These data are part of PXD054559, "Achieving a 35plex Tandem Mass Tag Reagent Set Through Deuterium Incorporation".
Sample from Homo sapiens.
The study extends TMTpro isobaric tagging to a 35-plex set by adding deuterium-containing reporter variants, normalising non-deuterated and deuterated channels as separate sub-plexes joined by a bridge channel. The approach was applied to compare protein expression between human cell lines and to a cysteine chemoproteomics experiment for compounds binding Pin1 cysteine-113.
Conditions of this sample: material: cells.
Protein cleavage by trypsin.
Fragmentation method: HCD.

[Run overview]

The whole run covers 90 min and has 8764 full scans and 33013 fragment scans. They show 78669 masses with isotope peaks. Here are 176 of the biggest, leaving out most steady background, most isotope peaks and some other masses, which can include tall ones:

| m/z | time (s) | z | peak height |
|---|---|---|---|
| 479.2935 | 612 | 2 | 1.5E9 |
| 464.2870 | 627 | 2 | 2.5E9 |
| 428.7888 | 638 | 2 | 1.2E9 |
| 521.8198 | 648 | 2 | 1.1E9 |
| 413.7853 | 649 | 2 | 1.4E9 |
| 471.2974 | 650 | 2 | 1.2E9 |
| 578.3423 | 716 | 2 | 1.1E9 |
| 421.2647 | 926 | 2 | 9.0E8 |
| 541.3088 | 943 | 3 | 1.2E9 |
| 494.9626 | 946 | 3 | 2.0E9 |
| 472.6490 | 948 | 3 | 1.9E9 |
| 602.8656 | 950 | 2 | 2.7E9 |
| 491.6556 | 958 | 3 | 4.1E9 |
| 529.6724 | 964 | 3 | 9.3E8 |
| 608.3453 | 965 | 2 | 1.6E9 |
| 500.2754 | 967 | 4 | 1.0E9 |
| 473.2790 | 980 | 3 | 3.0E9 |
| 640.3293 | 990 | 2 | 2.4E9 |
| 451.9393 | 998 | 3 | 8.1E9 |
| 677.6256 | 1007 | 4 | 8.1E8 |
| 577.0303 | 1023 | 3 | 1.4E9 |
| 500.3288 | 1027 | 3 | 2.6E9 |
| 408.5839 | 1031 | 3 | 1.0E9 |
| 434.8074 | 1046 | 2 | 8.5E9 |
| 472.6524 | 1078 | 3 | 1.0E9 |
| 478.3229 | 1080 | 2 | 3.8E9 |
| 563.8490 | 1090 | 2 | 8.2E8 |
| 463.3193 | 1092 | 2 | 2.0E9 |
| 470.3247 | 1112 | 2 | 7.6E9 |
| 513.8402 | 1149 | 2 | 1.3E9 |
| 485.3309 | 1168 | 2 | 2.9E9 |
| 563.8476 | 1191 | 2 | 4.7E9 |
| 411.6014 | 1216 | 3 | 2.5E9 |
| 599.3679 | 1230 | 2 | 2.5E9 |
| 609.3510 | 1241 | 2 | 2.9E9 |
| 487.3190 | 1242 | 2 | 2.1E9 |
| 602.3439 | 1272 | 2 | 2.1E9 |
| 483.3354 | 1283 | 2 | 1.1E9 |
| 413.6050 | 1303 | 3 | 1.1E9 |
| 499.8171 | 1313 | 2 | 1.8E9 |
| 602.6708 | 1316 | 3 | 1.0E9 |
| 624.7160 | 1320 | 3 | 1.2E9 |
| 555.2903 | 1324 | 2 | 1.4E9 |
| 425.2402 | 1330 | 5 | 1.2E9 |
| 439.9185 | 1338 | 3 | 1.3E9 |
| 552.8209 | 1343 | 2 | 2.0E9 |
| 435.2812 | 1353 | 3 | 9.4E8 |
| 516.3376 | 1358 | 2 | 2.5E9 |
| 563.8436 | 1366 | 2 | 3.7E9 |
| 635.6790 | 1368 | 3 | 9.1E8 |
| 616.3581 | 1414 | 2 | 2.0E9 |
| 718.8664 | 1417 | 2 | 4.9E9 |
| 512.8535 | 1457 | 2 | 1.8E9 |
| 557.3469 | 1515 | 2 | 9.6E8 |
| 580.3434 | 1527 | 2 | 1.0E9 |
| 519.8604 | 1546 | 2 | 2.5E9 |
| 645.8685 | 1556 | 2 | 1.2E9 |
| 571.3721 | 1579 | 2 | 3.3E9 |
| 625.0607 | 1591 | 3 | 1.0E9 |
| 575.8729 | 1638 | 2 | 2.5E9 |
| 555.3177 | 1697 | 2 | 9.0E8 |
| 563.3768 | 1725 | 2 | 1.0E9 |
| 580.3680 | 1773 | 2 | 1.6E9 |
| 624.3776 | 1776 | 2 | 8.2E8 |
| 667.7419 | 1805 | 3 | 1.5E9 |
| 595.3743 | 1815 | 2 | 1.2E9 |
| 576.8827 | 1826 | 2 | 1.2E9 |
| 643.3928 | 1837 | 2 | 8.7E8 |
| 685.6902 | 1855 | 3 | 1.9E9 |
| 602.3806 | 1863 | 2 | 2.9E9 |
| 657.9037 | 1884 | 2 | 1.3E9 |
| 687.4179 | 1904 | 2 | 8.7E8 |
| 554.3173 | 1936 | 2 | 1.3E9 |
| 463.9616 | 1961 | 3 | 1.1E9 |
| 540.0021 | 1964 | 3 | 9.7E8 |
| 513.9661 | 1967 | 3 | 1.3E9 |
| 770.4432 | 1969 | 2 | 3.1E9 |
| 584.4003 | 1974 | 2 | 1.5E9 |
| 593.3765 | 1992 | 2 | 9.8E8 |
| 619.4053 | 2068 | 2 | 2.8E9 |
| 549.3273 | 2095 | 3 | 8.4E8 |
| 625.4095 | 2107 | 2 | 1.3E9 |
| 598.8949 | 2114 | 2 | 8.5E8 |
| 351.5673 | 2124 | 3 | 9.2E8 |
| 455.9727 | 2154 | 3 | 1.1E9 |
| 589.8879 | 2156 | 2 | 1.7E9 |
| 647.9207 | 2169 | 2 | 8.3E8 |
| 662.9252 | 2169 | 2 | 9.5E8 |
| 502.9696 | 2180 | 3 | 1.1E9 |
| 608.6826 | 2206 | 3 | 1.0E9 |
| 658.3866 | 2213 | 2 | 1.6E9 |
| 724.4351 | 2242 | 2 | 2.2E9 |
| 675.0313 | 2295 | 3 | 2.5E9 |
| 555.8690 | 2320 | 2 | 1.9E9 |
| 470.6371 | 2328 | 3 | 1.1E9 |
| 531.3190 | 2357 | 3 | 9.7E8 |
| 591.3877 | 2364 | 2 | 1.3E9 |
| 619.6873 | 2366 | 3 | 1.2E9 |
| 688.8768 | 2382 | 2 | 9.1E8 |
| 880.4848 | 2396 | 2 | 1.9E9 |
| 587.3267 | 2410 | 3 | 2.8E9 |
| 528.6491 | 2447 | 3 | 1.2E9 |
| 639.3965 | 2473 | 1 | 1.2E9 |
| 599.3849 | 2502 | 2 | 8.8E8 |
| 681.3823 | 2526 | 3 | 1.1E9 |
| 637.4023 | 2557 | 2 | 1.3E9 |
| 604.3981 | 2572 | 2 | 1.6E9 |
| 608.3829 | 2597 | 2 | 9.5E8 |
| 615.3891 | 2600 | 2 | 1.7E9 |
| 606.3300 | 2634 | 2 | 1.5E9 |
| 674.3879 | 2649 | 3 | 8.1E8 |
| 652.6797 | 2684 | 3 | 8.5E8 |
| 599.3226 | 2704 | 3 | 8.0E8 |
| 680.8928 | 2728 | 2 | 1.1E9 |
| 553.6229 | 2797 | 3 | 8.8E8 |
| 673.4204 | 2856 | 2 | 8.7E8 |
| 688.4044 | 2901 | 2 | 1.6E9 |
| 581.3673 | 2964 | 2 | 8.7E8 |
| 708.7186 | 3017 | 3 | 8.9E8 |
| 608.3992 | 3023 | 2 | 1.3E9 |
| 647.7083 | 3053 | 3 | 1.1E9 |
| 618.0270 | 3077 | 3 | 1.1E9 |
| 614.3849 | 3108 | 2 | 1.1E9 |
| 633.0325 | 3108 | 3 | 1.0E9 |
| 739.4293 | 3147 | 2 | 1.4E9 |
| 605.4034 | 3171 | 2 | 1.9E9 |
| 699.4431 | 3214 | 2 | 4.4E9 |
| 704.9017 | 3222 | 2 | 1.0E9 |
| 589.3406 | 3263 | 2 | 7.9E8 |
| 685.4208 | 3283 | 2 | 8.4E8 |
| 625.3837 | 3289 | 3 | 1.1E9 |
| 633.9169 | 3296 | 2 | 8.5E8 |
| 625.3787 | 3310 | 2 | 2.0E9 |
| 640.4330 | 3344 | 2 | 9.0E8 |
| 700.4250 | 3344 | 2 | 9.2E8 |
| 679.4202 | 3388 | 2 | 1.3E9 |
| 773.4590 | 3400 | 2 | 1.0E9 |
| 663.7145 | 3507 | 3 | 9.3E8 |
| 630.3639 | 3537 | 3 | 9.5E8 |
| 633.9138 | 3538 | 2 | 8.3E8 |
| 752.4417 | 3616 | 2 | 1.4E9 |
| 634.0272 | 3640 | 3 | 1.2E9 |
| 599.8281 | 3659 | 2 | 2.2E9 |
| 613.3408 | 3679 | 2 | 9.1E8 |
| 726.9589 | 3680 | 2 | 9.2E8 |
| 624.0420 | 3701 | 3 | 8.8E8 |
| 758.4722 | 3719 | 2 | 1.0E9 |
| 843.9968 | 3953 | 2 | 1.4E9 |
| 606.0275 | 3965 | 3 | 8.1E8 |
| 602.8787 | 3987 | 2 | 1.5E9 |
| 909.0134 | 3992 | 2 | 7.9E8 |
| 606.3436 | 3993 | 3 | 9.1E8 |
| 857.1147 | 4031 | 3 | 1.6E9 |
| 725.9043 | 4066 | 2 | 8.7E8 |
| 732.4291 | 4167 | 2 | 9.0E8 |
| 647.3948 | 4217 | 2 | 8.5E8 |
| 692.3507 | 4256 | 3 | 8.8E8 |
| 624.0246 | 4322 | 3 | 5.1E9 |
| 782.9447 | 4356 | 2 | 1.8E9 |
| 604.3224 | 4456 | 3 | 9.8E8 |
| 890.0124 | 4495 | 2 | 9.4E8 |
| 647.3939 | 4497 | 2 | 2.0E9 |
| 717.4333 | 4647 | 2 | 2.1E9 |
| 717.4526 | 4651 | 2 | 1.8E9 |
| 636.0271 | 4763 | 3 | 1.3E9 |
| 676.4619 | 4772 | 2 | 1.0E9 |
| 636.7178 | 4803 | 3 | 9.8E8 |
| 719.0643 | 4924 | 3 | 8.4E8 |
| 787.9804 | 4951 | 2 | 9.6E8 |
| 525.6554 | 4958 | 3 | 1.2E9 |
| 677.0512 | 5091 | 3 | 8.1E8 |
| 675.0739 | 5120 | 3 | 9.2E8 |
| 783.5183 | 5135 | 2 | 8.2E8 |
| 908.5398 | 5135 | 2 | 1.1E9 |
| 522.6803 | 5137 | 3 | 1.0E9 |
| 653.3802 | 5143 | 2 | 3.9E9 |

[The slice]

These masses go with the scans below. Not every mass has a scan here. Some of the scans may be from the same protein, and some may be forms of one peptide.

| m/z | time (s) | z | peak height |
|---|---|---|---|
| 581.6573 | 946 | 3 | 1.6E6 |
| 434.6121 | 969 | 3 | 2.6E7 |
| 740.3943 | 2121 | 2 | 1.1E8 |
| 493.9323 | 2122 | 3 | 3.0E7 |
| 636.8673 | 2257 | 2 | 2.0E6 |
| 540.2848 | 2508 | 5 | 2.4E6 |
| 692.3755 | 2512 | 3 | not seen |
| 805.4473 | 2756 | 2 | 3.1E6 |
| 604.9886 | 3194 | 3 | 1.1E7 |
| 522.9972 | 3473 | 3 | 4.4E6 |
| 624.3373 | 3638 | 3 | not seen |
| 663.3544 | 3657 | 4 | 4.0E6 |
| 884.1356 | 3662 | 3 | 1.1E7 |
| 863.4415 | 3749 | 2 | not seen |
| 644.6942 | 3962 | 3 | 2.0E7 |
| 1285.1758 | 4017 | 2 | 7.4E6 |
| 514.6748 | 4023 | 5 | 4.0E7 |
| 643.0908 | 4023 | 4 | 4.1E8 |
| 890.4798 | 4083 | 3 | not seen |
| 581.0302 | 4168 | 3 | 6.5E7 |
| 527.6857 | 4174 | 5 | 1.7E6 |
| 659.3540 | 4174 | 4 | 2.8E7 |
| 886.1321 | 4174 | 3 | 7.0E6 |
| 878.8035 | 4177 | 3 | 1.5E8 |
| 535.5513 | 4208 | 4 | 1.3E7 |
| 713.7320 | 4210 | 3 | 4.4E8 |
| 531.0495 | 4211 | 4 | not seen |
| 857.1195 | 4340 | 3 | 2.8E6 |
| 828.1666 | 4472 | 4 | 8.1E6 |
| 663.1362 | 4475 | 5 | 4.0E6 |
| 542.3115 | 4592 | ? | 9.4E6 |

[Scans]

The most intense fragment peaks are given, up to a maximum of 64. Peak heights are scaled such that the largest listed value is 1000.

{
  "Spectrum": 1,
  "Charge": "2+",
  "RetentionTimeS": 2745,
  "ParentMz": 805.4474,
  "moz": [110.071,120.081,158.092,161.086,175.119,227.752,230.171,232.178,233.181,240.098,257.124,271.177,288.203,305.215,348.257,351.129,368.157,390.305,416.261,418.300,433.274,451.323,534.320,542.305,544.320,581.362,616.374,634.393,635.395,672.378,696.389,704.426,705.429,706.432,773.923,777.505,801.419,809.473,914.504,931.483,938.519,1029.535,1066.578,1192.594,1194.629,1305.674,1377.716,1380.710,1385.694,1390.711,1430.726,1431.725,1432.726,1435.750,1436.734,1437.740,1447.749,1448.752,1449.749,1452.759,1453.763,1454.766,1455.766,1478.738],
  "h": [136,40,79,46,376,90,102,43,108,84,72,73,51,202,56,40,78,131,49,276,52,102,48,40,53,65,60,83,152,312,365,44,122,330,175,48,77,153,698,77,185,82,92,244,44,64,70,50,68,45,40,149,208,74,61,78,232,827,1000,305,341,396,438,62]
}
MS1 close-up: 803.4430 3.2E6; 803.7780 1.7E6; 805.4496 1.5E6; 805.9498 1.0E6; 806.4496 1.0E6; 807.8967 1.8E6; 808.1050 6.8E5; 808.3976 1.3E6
First choice: [+304.2071]-LYDIEQQQIR (0.99)
Interpreted peaks:
ion	m/z
y1-NH3	158.092
y1	175.119
y2-NH3	271.177
y2	288.203
whole tag	305.215
a1	390.305
y3	416.261
b1	418.300
y4	544.320
b2	581.362
y5	672.378
b3	696.389
y6	801.419
b4	809.473
y7	914.504
b5	938.519
y8	1029.535
b6	1066.578
y9	1192.594
b7	1194.629
b8-NH3	1305.674

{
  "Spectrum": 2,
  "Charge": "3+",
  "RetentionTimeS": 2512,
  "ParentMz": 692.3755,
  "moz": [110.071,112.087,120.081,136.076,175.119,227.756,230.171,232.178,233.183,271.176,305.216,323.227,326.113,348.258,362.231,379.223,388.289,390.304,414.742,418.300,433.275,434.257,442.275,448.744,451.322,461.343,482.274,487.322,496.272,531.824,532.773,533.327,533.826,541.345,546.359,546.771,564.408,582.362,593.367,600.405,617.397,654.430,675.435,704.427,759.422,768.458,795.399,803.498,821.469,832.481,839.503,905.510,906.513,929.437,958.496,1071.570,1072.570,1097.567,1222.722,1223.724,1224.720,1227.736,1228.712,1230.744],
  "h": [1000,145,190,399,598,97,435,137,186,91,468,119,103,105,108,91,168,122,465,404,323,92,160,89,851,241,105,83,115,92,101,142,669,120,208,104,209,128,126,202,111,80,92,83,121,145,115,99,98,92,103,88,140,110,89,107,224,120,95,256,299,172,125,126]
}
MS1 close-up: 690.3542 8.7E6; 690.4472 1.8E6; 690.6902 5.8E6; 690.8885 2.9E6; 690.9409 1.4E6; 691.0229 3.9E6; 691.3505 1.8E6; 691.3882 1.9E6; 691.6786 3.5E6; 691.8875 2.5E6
First choice: unassigned

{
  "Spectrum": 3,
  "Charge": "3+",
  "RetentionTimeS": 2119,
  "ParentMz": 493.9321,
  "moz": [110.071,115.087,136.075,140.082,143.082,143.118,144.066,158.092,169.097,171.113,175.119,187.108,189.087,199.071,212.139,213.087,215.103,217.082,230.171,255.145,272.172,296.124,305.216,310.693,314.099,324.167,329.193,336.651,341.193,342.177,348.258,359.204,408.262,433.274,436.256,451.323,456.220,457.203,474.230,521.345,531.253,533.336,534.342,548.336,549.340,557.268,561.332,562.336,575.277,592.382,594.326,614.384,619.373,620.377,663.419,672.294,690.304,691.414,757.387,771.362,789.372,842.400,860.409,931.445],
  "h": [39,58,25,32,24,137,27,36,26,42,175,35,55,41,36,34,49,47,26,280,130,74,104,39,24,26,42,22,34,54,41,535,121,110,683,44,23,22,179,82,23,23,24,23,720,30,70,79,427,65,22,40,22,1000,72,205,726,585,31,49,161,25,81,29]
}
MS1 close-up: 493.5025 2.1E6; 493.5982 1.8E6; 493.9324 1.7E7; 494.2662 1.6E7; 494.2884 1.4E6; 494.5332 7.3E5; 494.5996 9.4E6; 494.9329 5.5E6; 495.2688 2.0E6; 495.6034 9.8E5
First choice: [+304.2071]-MIAAVDTDSPR (0.99)
Interpreted peaks:
ion	m/z
internal-AA-CO	115.087
internal-AA	143.082
internal-AV-CO	143.118
y1-NH3	158.092
internal-AV	171.113
y1	175.119
internal-VD-CO	187.108
internal-DT-CO	189.087
internal-DT-H2O	199.071
internal-VD	215.103
internal-DT	217.082
y2-NH3	255.145
y2	272.172
whole tag	305.216
y6-H2O 2+	336.651
y3-H2O	341.193
y3-NH3	342.177
y3	359.204
a1	408.262
b1	436.256
y4-H2O	456.220
y4-NH3	457.203
y4	474.230
a2	521.345
b2	549.340
y5-H2O	557.268
y5	575.277
a3	592.382
b3	620.377
a4	663.419
y6-H2O	672.294
y6	690.304
b4	691.414
y7-H2O	771.362
y7	789.372
y8-H2O	842.400
y8	860.409
y9	931.445

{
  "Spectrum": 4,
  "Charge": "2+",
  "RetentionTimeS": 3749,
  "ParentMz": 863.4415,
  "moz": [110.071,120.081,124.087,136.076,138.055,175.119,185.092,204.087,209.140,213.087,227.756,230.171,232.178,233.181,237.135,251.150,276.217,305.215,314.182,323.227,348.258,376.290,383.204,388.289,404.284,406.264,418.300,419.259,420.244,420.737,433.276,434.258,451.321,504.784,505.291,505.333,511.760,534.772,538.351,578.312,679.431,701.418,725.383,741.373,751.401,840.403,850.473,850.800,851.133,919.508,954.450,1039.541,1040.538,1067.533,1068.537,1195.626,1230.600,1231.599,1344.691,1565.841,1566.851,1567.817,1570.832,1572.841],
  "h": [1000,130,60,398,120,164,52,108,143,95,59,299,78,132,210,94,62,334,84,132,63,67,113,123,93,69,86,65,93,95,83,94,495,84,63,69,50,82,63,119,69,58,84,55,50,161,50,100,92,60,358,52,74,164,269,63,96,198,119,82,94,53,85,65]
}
First choice: unassigned

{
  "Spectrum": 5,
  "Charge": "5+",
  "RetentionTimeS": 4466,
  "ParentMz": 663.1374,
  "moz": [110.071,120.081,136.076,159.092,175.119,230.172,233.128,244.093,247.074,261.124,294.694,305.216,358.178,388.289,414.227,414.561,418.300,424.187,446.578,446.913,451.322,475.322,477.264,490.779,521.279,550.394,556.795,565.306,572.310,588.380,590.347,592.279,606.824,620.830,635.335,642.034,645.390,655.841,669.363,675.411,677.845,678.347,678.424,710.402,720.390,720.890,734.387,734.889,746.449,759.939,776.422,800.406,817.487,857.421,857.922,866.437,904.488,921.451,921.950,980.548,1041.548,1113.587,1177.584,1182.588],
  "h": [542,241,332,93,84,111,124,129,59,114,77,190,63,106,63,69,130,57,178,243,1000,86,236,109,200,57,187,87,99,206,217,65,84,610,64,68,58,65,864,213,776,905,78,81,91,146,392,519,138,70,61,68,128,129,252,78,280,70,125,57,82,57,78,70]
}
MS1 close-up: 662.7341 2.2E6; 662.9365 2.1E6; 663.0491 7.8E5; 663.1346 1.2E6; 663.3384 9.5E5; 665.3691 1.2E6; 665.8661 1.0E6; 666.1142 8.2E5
First choice: [+304.2071]-IGDWQHAQNIMDQMPPYYAASHK[+304.2071] as its M+2 isotope (0.99)
Interpreted peaks:
ion	m/z
immonium H	110.071
immonium Y	136.076
immonium W	159.092
internal-PY-CO	233.128
internal-DQ	244.093
internal-MD	247.074
internal-PY	261.124
y2 2+	294.694
whole tag	305.216
internal-PPY	358.178
y8 3+	414.227
y8 3+ isotope	414.561
b1	418.300
internal-PYY	424.187
y9 3+	446.578
y9 3+ isotope	446.913
y1	451.322
b2	475.322
y6 2+	490.779
b6 2+	521.279
b7 2+	556.795
y7 2+	572.310
y2	588.380
b3	590.347
internal-PPYYA	592.279
b8 2+	620.830
y9 2+	669.363
y3	675.411
b9 2+	677.845
b9 2+ isotope	678.347
b10 2+	734.387
y10 2+	734.889
y4	746.449
b4	776.422
y5	817.487
b12 2+	857.421
b12 2+ isotope	857.922
b5	904.488
b13 2+	921.451
y13 2+	921.950
y6	980.548
b6	1041.548

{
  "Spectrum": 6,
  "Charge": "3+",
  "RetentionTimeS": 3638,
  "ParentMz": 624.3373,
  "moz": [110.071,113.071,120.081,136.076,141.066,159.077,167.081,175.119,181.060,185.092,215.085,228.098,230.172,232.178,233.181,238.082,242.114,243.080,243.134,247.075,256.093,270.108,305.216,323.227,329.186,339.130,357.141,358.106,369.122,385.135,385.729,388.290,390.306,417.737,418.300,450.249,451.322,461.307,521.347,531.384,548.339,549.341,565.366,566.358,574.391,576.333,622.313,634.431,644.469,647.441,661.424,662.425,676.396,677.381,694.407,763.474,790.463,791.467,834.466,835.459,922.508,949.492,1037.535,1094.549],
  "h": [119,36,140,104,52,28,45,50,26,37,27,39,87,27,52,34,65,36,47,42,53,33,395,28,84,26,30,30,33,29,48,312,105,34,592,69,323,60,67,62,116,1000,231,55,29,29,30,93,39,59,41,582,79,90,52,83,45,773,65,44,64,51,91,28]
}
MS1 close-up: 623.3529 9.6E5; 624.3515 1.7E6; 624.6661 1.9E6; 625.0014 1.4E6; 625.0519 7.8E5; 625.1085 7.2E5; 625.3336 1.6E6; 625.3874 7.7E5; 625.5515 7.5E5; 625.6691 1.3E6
First choice: [+304.2071]-LMIEMDGT[-18.0106]ENK[+304.2071] (0.90)
Interpreted peaks:
ion	m/z
internal-GT[-18.0106]-CO	113.071
internal-GT[-18.0106]	141.066
internal-DGT[-18.0106]-H2O	238.082
internal-IE	243.134
internal-MD	247.075
internal-DGT[-18.0106]	256.093
internal-GT[-18.0106]E	270.108
whole tag	305.216
internal-DGT[-18.0106]E	385.135
a1	390.306
y5 2+	417.737
b1	418.300
y1	451.322
a2	521.347
y2-NH3	548.339
b2	549.341
y2	565.366
a3	634.431
b3	662.425
y3-H2O	676.396
y3-NH3	677.381
y3	694.407
a4	763.474
b4	791.467
y5	834.466
b5	922.508
y6	949.492
b6	1037.535
b7	1094.549

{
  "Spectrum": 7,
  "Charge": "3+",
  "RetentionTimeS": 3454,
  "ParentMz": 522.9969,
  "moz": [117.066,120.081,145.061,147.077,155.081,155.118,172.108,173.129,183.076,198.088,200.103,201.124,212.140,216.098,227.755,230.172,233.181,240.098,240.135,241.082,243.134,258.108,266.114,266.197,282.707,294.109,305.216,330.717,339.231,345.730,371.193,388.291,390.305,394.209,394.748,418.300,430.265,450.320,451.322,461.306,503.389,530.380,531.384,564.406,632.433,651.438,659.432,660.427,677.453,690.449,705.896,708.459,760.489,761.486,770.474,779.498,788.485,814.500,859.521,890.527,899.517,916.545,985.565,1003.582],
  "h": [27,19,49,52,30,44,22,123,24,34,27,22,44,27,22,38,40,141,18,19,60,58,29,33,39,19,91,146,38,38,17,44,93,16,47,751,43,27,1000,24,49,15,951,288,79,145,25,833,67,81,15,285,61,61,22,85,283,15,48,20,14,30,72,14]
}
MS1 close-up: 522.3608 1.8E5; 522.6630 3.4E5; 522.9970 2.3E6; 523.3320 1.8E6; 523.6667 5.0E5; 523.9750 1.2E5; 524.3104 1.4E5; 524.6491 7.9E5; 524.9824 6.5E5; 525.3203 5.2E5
First choice: [+304.2071]-LLEQAGSLK[+304.2071] (0.99)
Interpreted peaks:
ion	m/z
internal-GS-CO	117.066
internal-GS	145.061
internal-QA-CO	172.108
internal-SL-CO	173.129
internal-AGS-H2O	198.088
internal-QA	200.103
internal-SL	201.124
internal-AGS	216.098
internal-EQ-H2O	240.098
internal-LE	243.134
internal-EQ	258.108
y2 2+	282.707
whole tag	305.216
y4-H2O 2+	345.730
internal-LEQ	371.193
a1	390.305
b1	418.300
y1	451.322
a2	503.389
b2	531.384
y2	564.406
a3	632.433
y3	651.438
b3	660.427
y4-H2O	690.449
y4	708.459
a4	760.489
y5-H2O	761.486
b4-H2O	770.474
y5	779.498
b4	788.485
b5	859.521
y6-NH3	890.527
b6-NH3	899.517
b6	916.545
b7-H2O	985.565
b7	1003.582

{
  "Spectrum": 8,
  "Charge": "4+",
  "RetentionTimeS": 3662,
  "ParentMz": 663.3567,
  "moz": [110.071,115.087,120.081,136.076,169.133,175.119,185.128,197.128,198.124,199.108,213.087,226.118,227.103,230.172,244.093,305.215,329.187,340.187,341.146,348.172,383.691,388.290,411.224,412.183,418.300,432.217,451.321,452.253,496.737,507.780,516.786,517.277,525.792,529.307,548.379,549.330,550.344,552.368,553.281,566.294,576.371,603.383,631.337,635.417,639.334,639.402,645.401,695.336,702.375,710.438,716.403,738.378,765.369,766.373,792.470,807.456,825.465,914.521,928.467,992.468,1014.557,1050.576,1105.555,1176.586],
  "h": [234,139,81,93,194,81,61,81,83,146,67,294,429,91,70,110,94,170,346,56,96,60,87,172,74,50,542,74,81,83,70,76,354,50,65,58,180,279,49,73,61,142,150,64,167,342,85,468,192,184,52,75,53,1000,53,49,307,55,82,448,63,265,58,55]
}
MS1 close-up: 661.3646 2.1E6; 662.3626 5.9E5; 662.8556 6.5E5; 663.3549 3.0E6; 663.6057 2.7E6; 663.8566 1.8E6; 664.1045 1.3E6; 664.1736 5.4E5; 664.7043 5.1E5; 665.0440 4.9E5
First choice: [+304.2071]-M[+15.9949]GGEAPELALDPVPQDASTK[+304.2071] (0.99)
Interpreted peaks:
ion	m/z
internal-PV-CO	169.133
internal-LA	185.128
internal-PV	197.128
internal-PQ-CO	198.124
internal-PE-CO	199.108
internal-DP	213.087
internal-PQ	226.118
internal-PE	227.103
internal-QD	244.093
whole tag	305.215
internal-PEL	340.187
internal-PQD	341.146
internal-APEL	411.224
internal-PQDA	412.183
y1	451.321
b1	452.253
y7-H2O 2+	516.786
y7-NH3 2+	517.277
y7 2+	525.792
y2	552.368
b3	566.294
b4-CH4SO	631.337
internal-PELALD	639.334
y3	639.402
b4	695.336
b5-CH4SO	702.375
y4	710.438
a5	738.378
b5	766.373
y5-H2O	807.456
y5	825.465
b7-CH4SO	928.467
b7	992.468
y7	1050.576
b8	1105.555
b9	1176.586

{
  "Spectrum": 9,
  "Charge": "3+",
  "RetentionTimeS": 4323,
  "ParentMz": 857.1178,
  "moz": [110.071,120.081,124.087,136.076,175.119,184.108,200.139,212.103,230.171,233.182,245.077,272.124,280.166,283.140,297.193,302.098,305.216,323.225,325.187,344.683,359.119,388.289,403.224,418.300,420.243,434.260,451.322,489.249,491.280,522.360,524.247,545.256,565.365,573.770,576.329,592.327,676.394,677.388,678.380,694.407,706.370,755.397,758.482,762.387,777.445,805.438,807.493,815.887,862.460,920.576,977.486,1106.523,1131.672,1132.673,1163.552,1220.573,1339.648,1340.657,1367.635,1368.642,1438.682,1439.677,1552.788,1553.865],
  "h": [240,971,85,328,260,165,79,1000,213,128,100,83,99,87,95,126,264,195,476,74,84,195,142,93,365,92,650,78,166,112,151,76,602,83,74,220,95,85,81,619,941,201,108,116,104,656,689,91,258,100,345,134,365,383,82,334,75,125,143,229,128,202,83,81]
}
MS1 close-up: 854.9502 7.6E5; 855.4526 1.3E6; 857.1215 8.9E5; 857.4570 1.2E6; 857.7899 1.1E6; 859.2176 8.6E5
First choice: [+304.2071]-DATNVGDEGGFAPNILENK[+304.2071] (0.99)
Interpreted peaks:
ion	m/z
immonium F	120.081
internal-PN-CO	184.108
internal-PN	212.103
internal-DE	245.077
internal-VGD	272.124
internal-APN	283.140
internal-GDE	302.098
whole tag	305.216
internal-PNI	325.187
internal-GDEG	359.119
b1	420.243
y1	451.322
b2	491.280
y2	565.365
b3	592.327
y3-H2O	676.394
a4	678.380
y3	694.407
b4	706.370
a5	777.445
b5	805.438
y4	807.493
b6	862.460
y5	920.576
b7	977.486
b8	1106.523
y7	1131.672
y7 isotope	1132.673
b9	1163.552
b10	1220.573
a11	1339.648
b11	1367.635
b11 isotope	1368.642
b12	1438.682
b12 isotope	1439.677

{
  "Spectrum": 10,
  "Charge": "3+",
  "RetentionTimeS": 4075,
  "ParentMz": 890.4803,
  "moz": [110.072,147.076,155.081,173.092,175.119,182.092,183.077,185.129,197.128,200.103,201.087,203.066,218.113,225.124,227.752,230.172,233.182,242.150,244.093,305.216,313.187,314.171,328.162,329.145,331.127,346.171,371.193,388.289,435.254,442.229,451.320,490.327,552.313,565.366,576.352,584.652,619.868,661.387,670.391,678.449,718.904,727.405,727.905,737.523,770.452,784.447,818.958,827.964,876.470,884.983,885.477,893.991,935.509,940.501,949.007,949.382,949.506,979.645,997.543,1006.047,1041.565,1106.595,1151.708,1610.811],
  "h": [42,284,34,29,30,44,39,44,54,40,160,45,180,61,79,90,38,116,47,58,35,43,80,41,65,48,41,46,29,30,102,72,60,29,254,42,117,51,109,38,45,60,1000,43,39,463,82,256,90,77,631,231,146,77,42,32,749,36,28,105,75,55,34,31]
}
First choice: [+304.2071]-K[+304.2071]LEGDSTDLSDQIAELQAQ (0.99)
Interpreted peaks:
ion	m/z
y1	147.076
internal-IA	185.129
y2-H2O	200.103
y2-NH3	201.087
internal-DS	203.066
y2	218.113
internal-QI	242.150
internal-DQ	244.093
whole tag	305.216
internal-QIA	313.187
internal-IAE	314.171
y3-H2O	328.162
y3-NH3	329.145
internal-SDQ	331.127
y3	346.171
internal-ELQ	371.193
y4-NH3	442.229
b3 2+	490.327
b5 2+	576.352
b6 2+	619.868
b7-H2O 2+	661.387
b7 2+	670.391
b8-H2O 2+	718.904
b8 2+	727.905
b1	737.523
b9 2+	784.447
b10-H2O 2+	818.958
b10 2+	827.964
b11-H2O 2+	876.470
b11 2+	885.477
b12-H2O 2+	940.501
b12 2+	949.506
b3	979.645
b13-NH3 2+	997.543
b13 2+	1006.047
b14 2+	1041.565

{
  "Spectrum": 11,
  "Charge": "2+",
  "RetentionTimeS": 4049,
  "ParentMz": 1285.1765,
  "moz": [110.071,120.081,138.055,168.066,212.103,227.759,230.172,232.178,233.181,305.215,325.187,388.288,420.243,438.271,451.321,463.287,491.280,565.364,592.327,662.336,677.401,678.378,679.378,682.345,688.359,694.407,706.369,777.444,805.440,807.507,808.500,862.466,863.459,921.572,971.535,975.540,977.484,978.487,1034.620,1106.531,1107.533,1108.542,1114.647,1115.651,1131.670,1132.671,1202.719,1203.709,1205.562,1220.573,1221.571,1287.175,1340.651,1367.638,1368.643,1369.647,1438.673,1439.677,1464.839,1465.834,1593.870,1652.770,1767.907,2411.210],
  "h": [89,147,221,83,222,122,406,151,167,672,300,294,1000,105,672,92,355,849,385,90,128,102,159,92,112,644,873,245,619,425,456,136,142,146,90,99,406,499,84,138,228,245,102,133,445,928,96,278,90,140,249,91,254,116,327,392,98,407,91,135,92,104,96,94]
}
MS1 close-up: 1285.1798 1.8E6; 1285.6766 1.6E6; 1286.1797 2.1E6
Same neutral mass as scan 9, at another charge, but 5 min earlier. Recurring here: that scan's b8, b10, b11, b12, y1, y2, y3 and y7.
First choice: [+304.2071]-DATNVGDEGGFAPNILENK[+304.2071] (0.99)
Interpreted peaks:
ion	m/z
immonium F	120.081
internal-PN	212.103
whole tag	305.215
internal-PNI	325.187
b1	420.243
internal-PNIL	438.271
y1	451.321
a2	463.287
b2	491.280
y2	565.364
b3	592.327
a4	678.378
b4-H2O	688.359
y3	694.407
b4	706.369
a5	777.444
b5	805.440
b6	862.466
b7	977.484
b7 isotope	978.487
y6	1034.620
b8	1106.531
y7-NH3	1114.647
y7-NH3 isotope	1115.651
y7	1131.670
y8	1202.719
b10	1220.573
b11	1367.638
b12	1438.673

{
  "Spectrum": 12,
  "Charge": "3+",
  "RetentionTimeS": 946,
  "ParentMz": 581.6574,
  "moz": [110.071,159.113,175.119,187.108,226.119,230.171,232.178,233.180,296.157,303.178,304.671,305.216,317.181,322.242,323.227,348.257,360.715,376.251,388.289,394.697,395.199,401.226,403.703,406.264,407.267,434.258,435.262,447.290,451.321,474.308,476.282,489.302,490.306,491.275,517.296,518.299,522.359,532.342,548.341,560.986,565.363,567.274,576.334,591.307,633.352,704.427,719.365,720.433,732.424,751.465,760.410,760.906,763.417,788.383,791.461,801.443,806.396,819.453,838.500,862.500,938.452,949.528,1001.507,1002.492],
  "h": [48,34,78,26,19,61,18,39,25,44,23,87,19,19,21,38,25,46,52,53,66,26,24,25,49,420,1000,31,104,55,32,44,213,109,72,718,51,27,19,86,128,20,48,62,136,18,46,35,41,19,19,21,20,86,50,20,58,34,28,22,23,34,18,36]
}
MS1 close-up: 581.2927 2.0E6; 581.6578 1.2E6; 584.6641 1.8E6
First choice: [+304.2071]-GNDQSVSSVNK[+304.2071] (0.90)
Interpreted peaks:
ion	m/z
whole tag	305.216
y1	451.321
b2	476.282
y2-NH3	548.341
y2	565.363
b3	591.307
b4	719.365
y4	751.465
b5-H2O	788.383
b5	806.396
y5	838.500

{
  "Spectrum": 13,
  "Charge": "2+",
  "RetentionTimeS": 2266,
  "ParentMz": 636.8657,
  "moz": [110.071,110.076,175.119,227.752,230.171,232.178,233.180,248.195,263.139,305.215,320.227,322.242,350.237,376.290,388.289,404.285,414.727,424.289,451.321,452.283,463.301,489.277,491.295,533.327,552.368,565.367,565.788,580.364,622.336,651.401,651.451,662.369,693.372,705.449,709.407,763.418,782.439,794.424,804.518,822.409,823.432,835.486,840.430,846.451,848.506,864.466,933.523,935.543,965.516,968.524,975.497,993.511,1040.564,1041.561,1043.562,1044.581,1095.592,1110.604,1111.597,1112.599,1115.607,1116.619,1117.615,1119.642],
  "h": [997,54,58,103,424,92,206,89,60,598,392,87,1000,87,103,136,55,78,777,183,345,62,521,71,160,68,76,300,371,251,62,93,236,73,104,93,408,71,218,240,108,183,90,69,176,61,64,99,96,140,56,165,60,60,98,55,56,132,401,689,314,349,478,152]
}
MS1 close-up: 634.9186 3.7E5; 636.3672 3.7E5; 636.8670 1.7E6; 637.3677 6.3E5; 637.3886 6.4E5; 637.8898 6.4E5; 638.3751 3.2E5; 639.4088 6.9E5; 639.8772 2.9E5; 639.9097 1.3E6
First choice: [+42.0106]-LFRYAEK[+304.2071] (0.50)
Interpreted peaks:
ion	m/z
whole tag	305.215
y1	451.321
y2	580.364
b4	622.336
y3	651.401
b5	693.372
a6	794.424
b6	822.409

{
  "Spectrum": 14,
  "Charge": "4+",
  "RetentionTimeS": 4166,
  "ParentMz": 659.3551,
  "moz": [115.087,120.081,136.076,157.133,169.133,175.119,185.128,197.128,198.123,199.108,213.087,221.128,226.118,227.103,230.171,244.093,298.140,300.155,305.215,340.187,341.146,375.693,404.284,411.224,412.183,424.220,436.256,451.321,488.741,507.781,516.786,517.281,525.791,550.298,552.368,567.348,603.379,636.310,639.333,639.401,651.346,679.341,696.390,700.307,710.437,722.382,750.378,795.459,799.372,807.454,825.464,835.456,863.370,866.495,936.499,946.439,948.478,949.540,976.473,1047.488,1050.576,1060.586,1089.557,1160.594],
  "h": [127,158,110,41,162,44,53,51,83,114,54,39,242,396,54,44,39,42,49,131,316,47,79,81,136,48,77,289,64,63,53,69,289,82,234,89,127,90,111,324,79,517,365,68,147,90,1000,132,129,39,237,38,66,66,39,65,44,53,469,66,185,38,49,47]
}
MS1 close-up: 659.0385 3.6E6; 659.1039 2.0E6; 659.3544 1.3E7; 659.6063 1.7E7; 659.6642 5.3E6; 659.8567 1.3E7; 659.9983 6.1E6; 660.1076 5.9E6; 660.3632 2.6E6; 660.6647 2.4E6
Relative to scan 8, this peptide measures about 16.01 Da lighter. Shared peaks include that scan's y1, y2, y3, y4, y5, y7 and y7 2+. Moved by the same mass: scan 8's b1 to 436.256, b3 to 550.298, b4 to 679.341, b5 to 750.378, b7 to 976.473.
First choice: [+304.2071]-MGGEAPELALDPVPQDASTK[+304.2071] (0.99)
Interpreted peaks:
ion	m/z
internal-LA-CO	157.133
internal-PV-CO	169.133
internal-LA	185.128
internal-PV	197.128
internal-PQ-CO	198.123
internal-PE-CO	199.108
internal-DP	213.087
internal-PQ	226.118
internal-PE	227.103
internal-QD	244.093
internal-EAP	298.140
internal-ALD	300.155
whole tag	305.215
internal-PEL	340.187
internal-PQD	341.146
internal-APEL	411.224
internal-PQDA	412.183
b1	436.256
y1	451.321
y7-H2O 2+	516.786
y7-NH3 2+	517.281
y7 2+	525.791
b3	550.298
y2	552.368
internal-PELALD	639.333
y3	639.401
a4	651.346
b4	679.341
y4	710.437
a5	722.382
b5	750.378
y5-H2O	807.454
y5	825.464
y6-NH3	936.499
a7	948.478
b7	976.473
y7	1050.576
b8	1089.557
b9	1160.594

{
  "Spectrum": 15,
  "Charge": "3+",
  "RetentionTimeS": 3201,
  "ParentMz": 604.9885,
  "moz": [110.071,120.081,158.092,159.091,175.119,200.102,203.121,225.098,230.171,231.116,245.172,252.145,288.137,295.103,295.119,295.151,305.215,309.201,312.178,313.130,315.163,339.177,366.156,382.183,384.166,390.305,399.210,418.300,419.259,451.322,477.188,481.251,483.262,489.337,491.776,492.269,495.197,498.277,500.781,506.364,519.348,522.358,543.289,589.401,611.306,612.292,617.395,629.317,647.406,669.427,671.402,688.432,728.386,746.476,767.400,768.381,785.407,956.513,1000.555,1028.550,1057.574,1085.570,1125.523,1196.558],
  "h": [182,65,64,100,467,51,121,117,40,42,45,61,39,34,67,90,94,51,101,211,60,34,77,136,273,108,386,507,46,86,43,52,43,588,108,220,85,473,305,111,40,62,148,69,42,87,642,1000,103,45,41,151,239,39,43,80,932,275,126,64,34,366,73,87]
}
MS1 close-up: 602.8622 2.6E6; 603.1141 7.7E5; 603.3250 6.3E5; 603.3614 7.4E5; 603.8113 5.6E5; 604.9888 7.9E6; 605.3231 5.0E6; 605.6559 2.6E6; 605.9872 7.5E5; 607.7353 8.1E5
First choice: [+304.2071]-LAQAN[-17.0265]GWGVMVSHR (0.70)
Interpreted peaks:
ion	m/z
immonium H	110.071
y1-NH3	158.092
immonium W	159.091
y1	175.119
internal-AQ	200.102
internal-VM-CO	203.121
internal-SH	225.098
internal-VM	231.116
internal-GVM	288.137
y2-NH3	295.151
whole tag	305.215
y2	312.178
y5 2+	315.163
y3-NH3	382.183
a1	390.305
y3	399.210
b1	418.300
y4-NH3	481.251
b2	489.337
y4	498.277
a3	589.401
y5-H2O	611.306
y5-NH3	612.292
b3	617.395
y5	629.317
b4-NH3	671.402
b4	688.432
y6	728.386
y7-H2O	767.400
y7-NH3	768.381
y7	785.407
a7	1000.555
b7	1028.550
a8	1057.574
b8	1085.570
y10	1125.523
y11	1196.558

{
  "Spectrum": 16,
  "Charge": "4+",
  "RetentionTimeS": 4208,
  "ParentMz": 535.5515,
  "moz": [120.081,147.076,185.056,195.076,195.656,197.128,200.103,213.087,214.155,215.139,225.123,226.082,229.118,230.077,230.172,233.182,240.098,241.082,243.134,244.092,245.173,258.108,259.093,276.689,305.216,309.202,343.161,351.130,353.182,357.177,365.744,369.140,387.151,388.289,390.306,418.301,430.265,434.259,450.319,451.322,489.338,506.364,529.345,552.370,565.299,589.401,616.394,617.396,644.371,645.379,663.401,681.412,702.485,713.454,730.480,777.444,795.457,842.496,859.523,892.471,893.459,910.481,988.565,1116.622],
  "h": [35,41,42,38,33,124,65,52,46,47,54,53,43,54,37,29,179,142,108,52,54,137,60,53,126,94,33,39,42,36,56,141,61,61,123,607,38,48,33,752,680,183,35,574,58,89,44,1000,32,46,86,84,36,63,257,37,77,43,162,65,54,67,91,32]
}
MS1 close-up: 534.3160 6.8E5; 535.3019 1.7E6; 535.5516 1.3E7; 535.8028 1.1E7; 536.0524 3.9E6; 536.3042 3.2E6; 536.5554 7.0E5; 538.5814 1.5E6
First choice: [+304.2071]-IAQLEEQLDNETK[+304.2071] (0.99)
Interpreted peaks:
ion	m/z
internal-AQ	200.103
internal-LE-CO	215.139
internal-LE-H2O	225.123
internal-NE-H2O	226.082
internal-LD	229.118
internal-DN	230.077
internal-EQ-H2O	240.098
internal-EE-H2O	241.082
internal-LE	243.134
internal-NE	244.092
internal-EQ	258.108
internal-EE	259.093
y2 2+	276.689
whole tag	305.216
internal-LDN	343.161
internal-QLD	357.177
internal-EEQ-H2O	369.140
internal-EEQ	387.151
a1	390.306
b1	418.301
y1	451.322
b2	489.338
y2	552.370
a3	589.401
b3	617.396
y3-H2O	663.401
y3	681.412
a4	702.485
b4-NH3	713.454
b4	730.480
y4-H2O	777.444
y4	795.457
b5-NH3	842.496
b5	859.523
y5-H2O	892.471
y5-NH3	893.459
y5	910.481
b6	988.565
b7	1116.622

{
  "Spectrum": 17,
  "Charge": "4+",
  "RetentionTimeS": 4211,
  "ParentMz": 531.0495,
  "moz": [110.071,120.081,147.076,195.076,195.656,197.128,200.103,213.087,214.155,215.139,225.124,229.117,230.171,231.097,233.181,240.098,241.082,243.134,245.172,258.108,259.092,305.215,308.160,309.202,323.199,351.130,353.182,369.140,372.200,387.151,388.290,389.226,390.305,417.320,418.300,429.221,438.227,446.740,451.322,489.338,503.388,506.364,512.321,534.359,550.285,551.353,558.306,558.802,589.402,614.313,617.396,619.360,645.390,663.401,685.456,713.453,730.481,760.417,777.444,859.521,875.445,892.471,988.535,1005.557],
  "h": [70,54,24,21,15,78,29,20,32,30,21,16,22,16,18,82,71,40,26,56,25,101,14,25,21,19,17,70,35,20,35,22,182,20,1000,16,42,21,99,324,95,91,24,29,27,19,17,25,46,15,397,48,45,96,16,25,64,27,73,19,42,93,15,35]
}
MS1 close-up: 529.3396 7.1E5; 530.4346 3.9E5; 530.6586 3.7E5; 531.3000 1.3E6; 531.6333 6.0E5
Compared with scan 16, this peptide measures about 18.01 Da lighter. Recurring here: scan 16's b1, b2, b3, b4, b5 and y1. Moved by the same mass: scan 16's y2 to 534.359, y3 to 663.401, y4 to 777.444, y5 to 892.471.
First choice: [+304.2071]-IAQLEEQLDNET[-18.0106]K[+304.2071] (0.80); [+304.2071]-IAQLEEQLDNE[-18.0106]TK[+304.2071] (0.10)
Interpreted peaks, assuming the first:
ion	m/z
internal-ET[-18.0106]-H2O	195.076
internal-AQ	200.103
internal-ET[-18.0106]	213.087
internal-LE-CO	215.139
internal-LE-H2O	225.124
internal-LD	229.117
internal-EE-CO	231.097
internal-EQ-H2O	240.098
internal-EE-H2O	241.082
internal-LE	243.134
internal-EQ	258.108
internal-EE	259.092
whole tag	305.215
y3-H2O 2+	323.199
internal-EEQ-H2O	369.140
internal-EEQ	387.151
y4 2+	389.226
a1	390.305
b1	418.300
y5-NH3 2+	438.227
y5 2+	446.740
y1	451.322
b2	489.338
y2	534.359
y7-H2O 2+	558.306
y7-NH3 2+	558.802
a3	589.402
b3	617.396
y3-H2O	645.390
y3	663.401
b4-NH3	713.453
b4	730.481
y4-NH3	760.417
y4	777.444
b5	859.521
y5-NH3	875.445
y5	892.471
y6-NH3	988.535
y6	1005.557

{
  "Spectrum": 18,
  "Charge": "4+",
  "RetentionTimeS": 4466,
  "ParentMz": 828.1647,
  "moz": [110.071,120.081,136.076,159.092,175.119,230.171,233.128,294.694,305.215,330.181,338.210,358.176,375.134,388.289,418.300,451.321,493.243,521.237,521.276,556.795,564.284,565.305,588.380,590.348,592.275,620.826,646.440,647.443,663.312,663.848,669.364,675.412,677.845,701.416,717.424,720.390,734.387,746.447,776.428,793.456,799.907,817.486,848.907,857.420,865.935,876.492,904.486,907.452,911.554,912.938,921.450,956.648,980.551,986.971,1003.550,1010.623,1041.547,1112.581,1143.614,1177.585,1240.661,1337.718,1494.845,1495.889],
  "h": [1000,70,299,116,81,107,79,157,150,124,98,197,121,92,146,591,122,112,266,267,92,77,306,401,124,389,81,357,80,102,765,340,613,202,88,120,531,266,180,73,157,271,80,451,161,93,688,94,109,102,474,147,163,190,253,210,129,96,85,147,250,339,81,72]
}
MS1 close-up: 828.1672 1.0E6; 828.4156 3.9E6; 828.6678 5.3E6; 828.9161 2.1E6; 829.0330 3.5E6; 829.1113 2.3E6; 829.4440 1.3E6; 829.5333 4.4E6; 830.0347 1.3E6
First choice: [+304.2071]-IGDWQHAQNIMDQMPPYYAASHK[+304.2071] (0.99)
Interpreted peaks:
ion	m/z
immonium H	110.071
immonium Y	136.076
immonium W	159.092
y2 2+	294.694
whole tag	305.215
y3 2+	338.210
internal-PPY	358.176
internal-MDQ	375.134
b1	418.300
y1	451.321
internal-PPYY	521.237
b6 2+	521.276
b7 2+	556.795
y2	588.380
b3	590.348
internal-PPYYA	592.275
b8 2+	620.826
internal-PPYYAA	663.312
y9 2+	669.364
y3	675.412
b9 2+	677.845
b10 2+	734.387
y4	746.447
b4	776.428
b11 2+	799.907
y5	817.486
b12-NH3 2+	848.907
b12 2+	857.420
a5	876.492
b5	904.486
b13-NH3 2+	912.938
b13 2+	921.450
y6	980.551
b14 2+	986.971
b6	1041.547
b7	1112.581
y7	1143.614
y9	1337.718

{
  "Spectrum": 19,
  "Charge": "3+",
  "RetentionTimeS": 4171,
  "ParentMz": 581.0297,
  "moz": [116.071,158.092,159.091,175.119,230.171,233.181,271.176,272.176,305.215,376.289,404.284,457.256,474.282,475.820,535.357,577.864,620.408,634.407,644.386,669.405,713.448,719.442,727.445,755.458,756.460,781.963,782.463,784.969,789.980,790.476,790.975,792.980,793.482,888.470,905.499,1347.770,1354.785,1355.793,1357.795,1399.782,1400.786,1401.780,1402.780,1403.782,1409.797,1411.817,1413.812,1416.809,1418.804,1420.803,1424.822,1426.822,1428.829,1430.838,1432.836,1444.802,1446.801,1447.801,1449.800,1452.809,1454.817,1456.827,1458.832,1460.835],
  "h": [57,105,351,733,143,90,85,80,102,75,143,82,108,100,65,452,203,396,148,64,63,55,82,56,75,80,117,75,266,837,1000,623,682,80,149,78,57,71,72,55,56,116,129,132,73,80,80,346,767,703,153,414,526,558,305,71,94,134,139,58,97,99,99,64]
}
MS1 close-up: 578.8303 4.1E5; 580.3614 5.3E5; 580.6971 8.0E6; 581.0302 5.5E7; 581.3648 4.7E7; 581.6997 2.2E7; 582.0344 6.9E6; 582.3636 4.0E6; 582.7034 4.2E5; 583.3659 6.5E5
First choice: [+304.2071]-VK[+304.2071]NFGIWLR (0.99)
Interpreted peaks:
ion	m/z
y1-NH3	158.092
immonium W	159.091
y1	175.119
y2-NH3	271.176
whole tag	305.215
a1	376.289
b1	404.284
y3-NH3	457.256
y3	474.282
b3 2+	475.820
b5 2+	577.864
b6 2+	634.407
y5	644.386
y8 2+	669.405
b7 2+	727.445
y7-NH3	888.470
y7	905.499

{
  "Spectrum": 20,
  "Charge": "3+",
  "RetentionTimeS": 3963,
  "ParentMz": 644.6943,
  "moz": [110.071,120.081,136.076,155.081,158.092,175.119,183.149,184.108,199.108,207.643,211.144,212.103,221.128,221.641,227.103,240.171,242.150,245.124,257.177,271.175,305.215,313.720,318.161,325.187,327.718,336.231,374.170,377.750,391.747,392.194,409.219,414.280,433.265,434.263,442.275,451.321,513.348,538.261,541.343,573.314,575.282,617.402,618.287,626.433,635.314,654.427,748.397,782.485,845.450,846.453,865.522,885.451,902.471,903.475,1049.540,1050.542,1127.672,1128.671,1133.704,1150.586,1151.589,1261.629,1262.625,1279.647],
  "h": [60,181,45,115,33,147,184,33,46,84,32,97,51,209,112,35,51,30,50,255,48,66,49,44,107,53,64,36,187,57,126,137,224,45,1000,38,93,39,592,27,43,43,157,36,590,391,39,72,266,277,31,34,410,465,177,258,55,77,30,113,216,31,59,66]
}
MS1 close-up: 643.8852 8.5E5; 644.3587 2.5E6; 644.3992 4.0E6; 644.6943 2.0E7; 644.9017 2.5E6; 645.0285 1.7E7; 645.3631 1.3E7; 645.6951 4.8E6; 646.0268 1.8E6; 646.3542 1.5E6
First choice: [+304.2071]-HVLQTFGPIPEFSR (0.99)
Interpreted peaks:
ion	m/z
immonium H	110.071
immonium F	120.081
internal-GP	155.081
y1-NH3	158.092
y1	175.119
internal-PI-CO	183.149
internal-PE-CO	199.108
internal-PI	211.144
b1 2+	221.641
internal-PE	227.103
internal-LQ	242.150
y2-NH3	245.124
b2 2+	271.175
whole tag	305.215
y5 2+	318.161
b3 2+	327.718
internal-PEF	374.170
b4 2+	391.747
y3-NH3	392.194
y3	409.219
a1	414.280
b5-H2O 2+	433.265
b1	442.275
a2	513.348
y4	538.261
b2	541.343
y5-NH3	618.287
a3	626.433
y5	635.314
b3	654.427
y6	748.397
b4	782.485
y7	845.450
y7 isotope	846.453
b5-H2O	865.522
y8-NH3	885.451
y8	902.471
y8 isotope	903.475
y9	1049.540
y10	1150.586
y11-NH3	1261.629

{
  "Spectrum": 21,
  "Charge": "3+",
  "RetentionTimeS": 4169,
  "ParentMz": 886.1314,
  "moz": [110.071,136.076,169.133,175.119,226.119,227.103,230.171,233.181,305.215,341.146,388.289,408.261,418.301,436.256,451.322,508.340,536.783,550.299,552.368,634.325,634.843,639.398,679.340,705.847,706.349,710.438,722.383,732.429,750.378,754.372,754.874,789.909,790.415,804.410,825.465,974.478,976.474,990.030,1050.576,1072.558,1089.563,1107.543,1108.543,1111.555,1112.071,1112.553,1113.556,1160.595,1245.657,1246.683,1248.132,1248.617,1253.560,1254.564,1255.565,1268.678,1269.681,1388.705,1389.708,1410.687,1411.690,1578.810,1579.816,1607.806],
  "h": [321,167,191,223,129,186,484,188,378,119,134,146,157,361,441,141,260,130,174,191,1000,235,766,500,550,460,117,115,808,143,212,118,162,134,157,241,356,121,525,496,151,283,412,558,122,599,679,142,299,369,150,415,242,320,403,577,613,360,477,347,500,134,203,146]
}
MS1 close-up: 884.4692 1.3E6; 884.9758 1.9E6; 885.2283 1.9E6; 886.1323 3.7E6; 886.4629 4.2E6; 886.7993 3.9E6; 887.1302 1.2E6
First choice: no confident match

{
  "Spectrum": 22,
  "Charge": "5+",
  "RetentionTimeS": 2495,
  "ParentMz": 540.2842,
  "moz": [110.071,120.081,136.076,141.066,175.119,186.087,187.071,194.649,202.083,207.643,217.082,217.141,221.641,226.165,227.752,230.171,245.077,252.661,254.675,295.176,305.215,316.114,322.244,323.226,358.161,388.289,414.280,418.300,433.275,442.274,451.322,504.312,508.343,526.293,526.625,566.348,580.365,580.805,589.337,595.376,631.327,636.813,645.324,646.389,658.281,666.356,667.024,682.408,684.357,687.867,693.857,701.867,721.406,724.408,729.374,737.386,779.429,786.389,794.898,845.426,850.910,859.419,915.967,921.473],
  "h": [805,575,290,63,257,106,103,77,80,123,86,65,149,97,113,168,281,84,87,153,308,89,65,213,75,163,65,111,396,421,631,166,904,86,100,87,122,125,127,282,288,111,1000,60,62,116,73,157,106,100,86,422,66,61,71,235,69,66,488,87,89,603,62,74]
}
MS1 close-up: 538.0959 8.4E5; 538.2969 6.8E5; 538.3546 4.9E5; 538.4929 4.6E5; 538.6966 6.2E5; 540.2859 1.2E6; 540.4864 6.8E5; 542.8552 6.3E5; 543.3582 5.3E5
First choice: [+304.2071]-QAQQERDELADEIANSSGK[+304.2071] (0.99)
Interpreted peaks:
ion	m/z
internal-AN	186.087
internal-AD	187.071
internal-NS	202.083
internal-DE-CO	217.082
y1 2+	226.165
internal-DE	245.077
y2 2+	254.675
whole tag	305.215
internal-ADE	316.114
internal-DEL	358.161
b1	433.275
y1	451.322
b2	504.312
y2	508.343
b7 2+	580.805
y3	595.376
b8-NH3 2+	636.813
b8 2+	645.324
y4	682.408
b9 2+	701.867
b10 2+	737.386
y5-NH3	779.429
b11-NH3 2+	786.389
b11 2+	794.898
b12-NH3 2+	850.910
b12 2+	859.419
b13 2+	915.967

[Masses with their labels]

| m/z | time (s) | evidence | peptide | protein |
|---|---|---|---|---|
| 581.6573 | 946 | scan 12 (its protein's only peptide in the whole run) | [+304.2071]-GNDQSVSSVNK[+304.2071] | ZMYM1 (rests on one peptide) |
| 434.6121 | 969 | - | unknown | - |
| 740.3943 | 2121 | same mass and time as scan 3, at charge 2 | [+304.2071]-MIAAVDTDSPR | BAX |
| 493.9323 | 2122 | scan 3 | [+304.2071]-MIAAVDTDSPR | BAX |
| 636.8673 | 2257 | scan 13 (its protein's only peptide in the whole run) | [+42.0106]-LFRYAEK[+304.2071] (only a guess) | EVI2B, if the peptide is right (rests on one peptide) |
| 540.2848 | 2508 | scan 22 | [+304.2071]-QAQQERDELADEIANSSGK[+304.2071] | MYH9 |
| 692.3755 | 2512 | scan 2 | unknown | - |
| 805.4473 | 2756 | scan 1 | [+304.2071]-LYDIEQQQIR | CRYL1 |
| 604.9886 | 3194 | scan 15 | [+304.2071]-LAQAN[-17.0265]GWGVMVSHR (uncertain) | ENO1, if the peptide is right |
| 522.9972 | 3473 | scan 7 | [+304.2071]-LLEQAGSLK[+304.2071] | CRYL1 |
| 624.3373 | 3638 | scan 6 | [+304.2071]-LMIEMDGT[-18.0106]ENK[+304.2071] | ENO1 |
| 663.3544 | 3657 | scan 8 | [+304.2071]-M[+15.9949]GGEAPELALDPVPQDASTK[+304.2071] | BAX |
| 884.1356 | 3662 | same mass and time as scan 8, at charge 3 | [+304.2071]-M[+15.9949]GGEAPELALDPVPQDASTK[+304.2071] | BAX |
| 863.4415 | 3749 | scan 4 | unknown | - |
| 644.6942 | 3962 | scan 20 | [+304.2071]-HVLQTFGPIPEFSR | CRYL1 |
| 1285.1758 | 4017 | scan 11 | [+304.2071]-DATNVGDEGGFAPNILENK[+304.2071] | ENO1 |
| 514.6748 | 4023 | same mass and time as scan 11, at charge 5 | [+304.2071]-DATNVGDEGGFAPNILENK[+304.2071] | ENO1 |
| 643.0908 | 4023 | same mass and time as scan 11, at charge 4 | [+304.2071]-DATNVGDEGGFAPNILENK[+304.2071] | ENO1 |
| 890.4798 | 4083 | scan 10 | [+304.2071]-K[+304.2071]LEGDSTDLSDQIAELQAQ | MYH9 |
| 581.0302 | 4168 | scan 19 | [+304.2071]-VK[+304.2071]NFGIWLR | RPL18A |
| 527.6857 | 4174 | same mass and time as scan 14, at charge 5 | [+304.2071]-MGGEAPELALDPVPQDASTK[+304.2071] | BAX |
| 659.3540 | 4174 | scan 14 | [+304.2071]-MGGEAPELALDPVPQDASTK[+304.2071] | BAX |
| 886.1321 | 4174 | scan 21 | unknown | - |
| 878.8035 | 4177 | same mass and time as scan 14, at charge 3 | [+304.2071]-MGGEAPELALDPVPQDASTK[+304.2071] | BAX |
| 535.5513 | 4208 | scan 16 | [+304.2071]-IAQLEEQLDNETK[+304.2071] | MYH9 |
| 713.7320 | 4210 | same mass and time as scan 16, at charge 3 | [+304.2071]-IAQLEEQLDNETK[+304.2071] | MYH9 |
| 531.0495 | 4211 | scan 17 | [+304.2071]-IAQLEEQLDNET[-18.0106]K[+304.2071] (site uncertain) | MYH9 |
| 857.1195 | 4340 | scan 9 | [+304.2071]-DATNVGDEGGFAPNILENK[+304.2071] | ENO1 |
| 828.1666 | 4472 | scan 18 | [+304.2071]-IGDWQHAQNIMDQMPPYYAASHK[+304.2071] | THOC2 |
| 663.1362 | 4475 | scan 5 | [+304.2071]-IGDWQHAQNIMDQMPPYYAASHK[+304.2071] as its M+2 isotope | THOC2 |
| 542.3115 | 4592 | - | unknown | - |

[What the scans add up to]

- Scans 1, 7 and 20: 3 peptides of Lambda-crystallin homolog (CRYL1, Q9Y2S2). These scans cover residues 34-43, 55-63 and 261-274 of its 319 residues.
- Scans 3, 8 and 14: 2 peptides of Apoptosis regulator BAX (BAX, Q07812). These scans cover residues 38-57 and 79-89 of its 192 residues.
- Scans 6, 9 and 11: 2 peptides of Alpha-enolase (ENO1, P06733). These scans cover residues 93-103 and 203-221 of its 434 residues. Scan 15 may belong here too.
- Scans 10, 16, 17 and 22: 3 peptides of Myosin-9 (MYH9, P35579). These scans cover residues 1052-1070, 1698-1716 and 1816-1828 of its 1960 residues.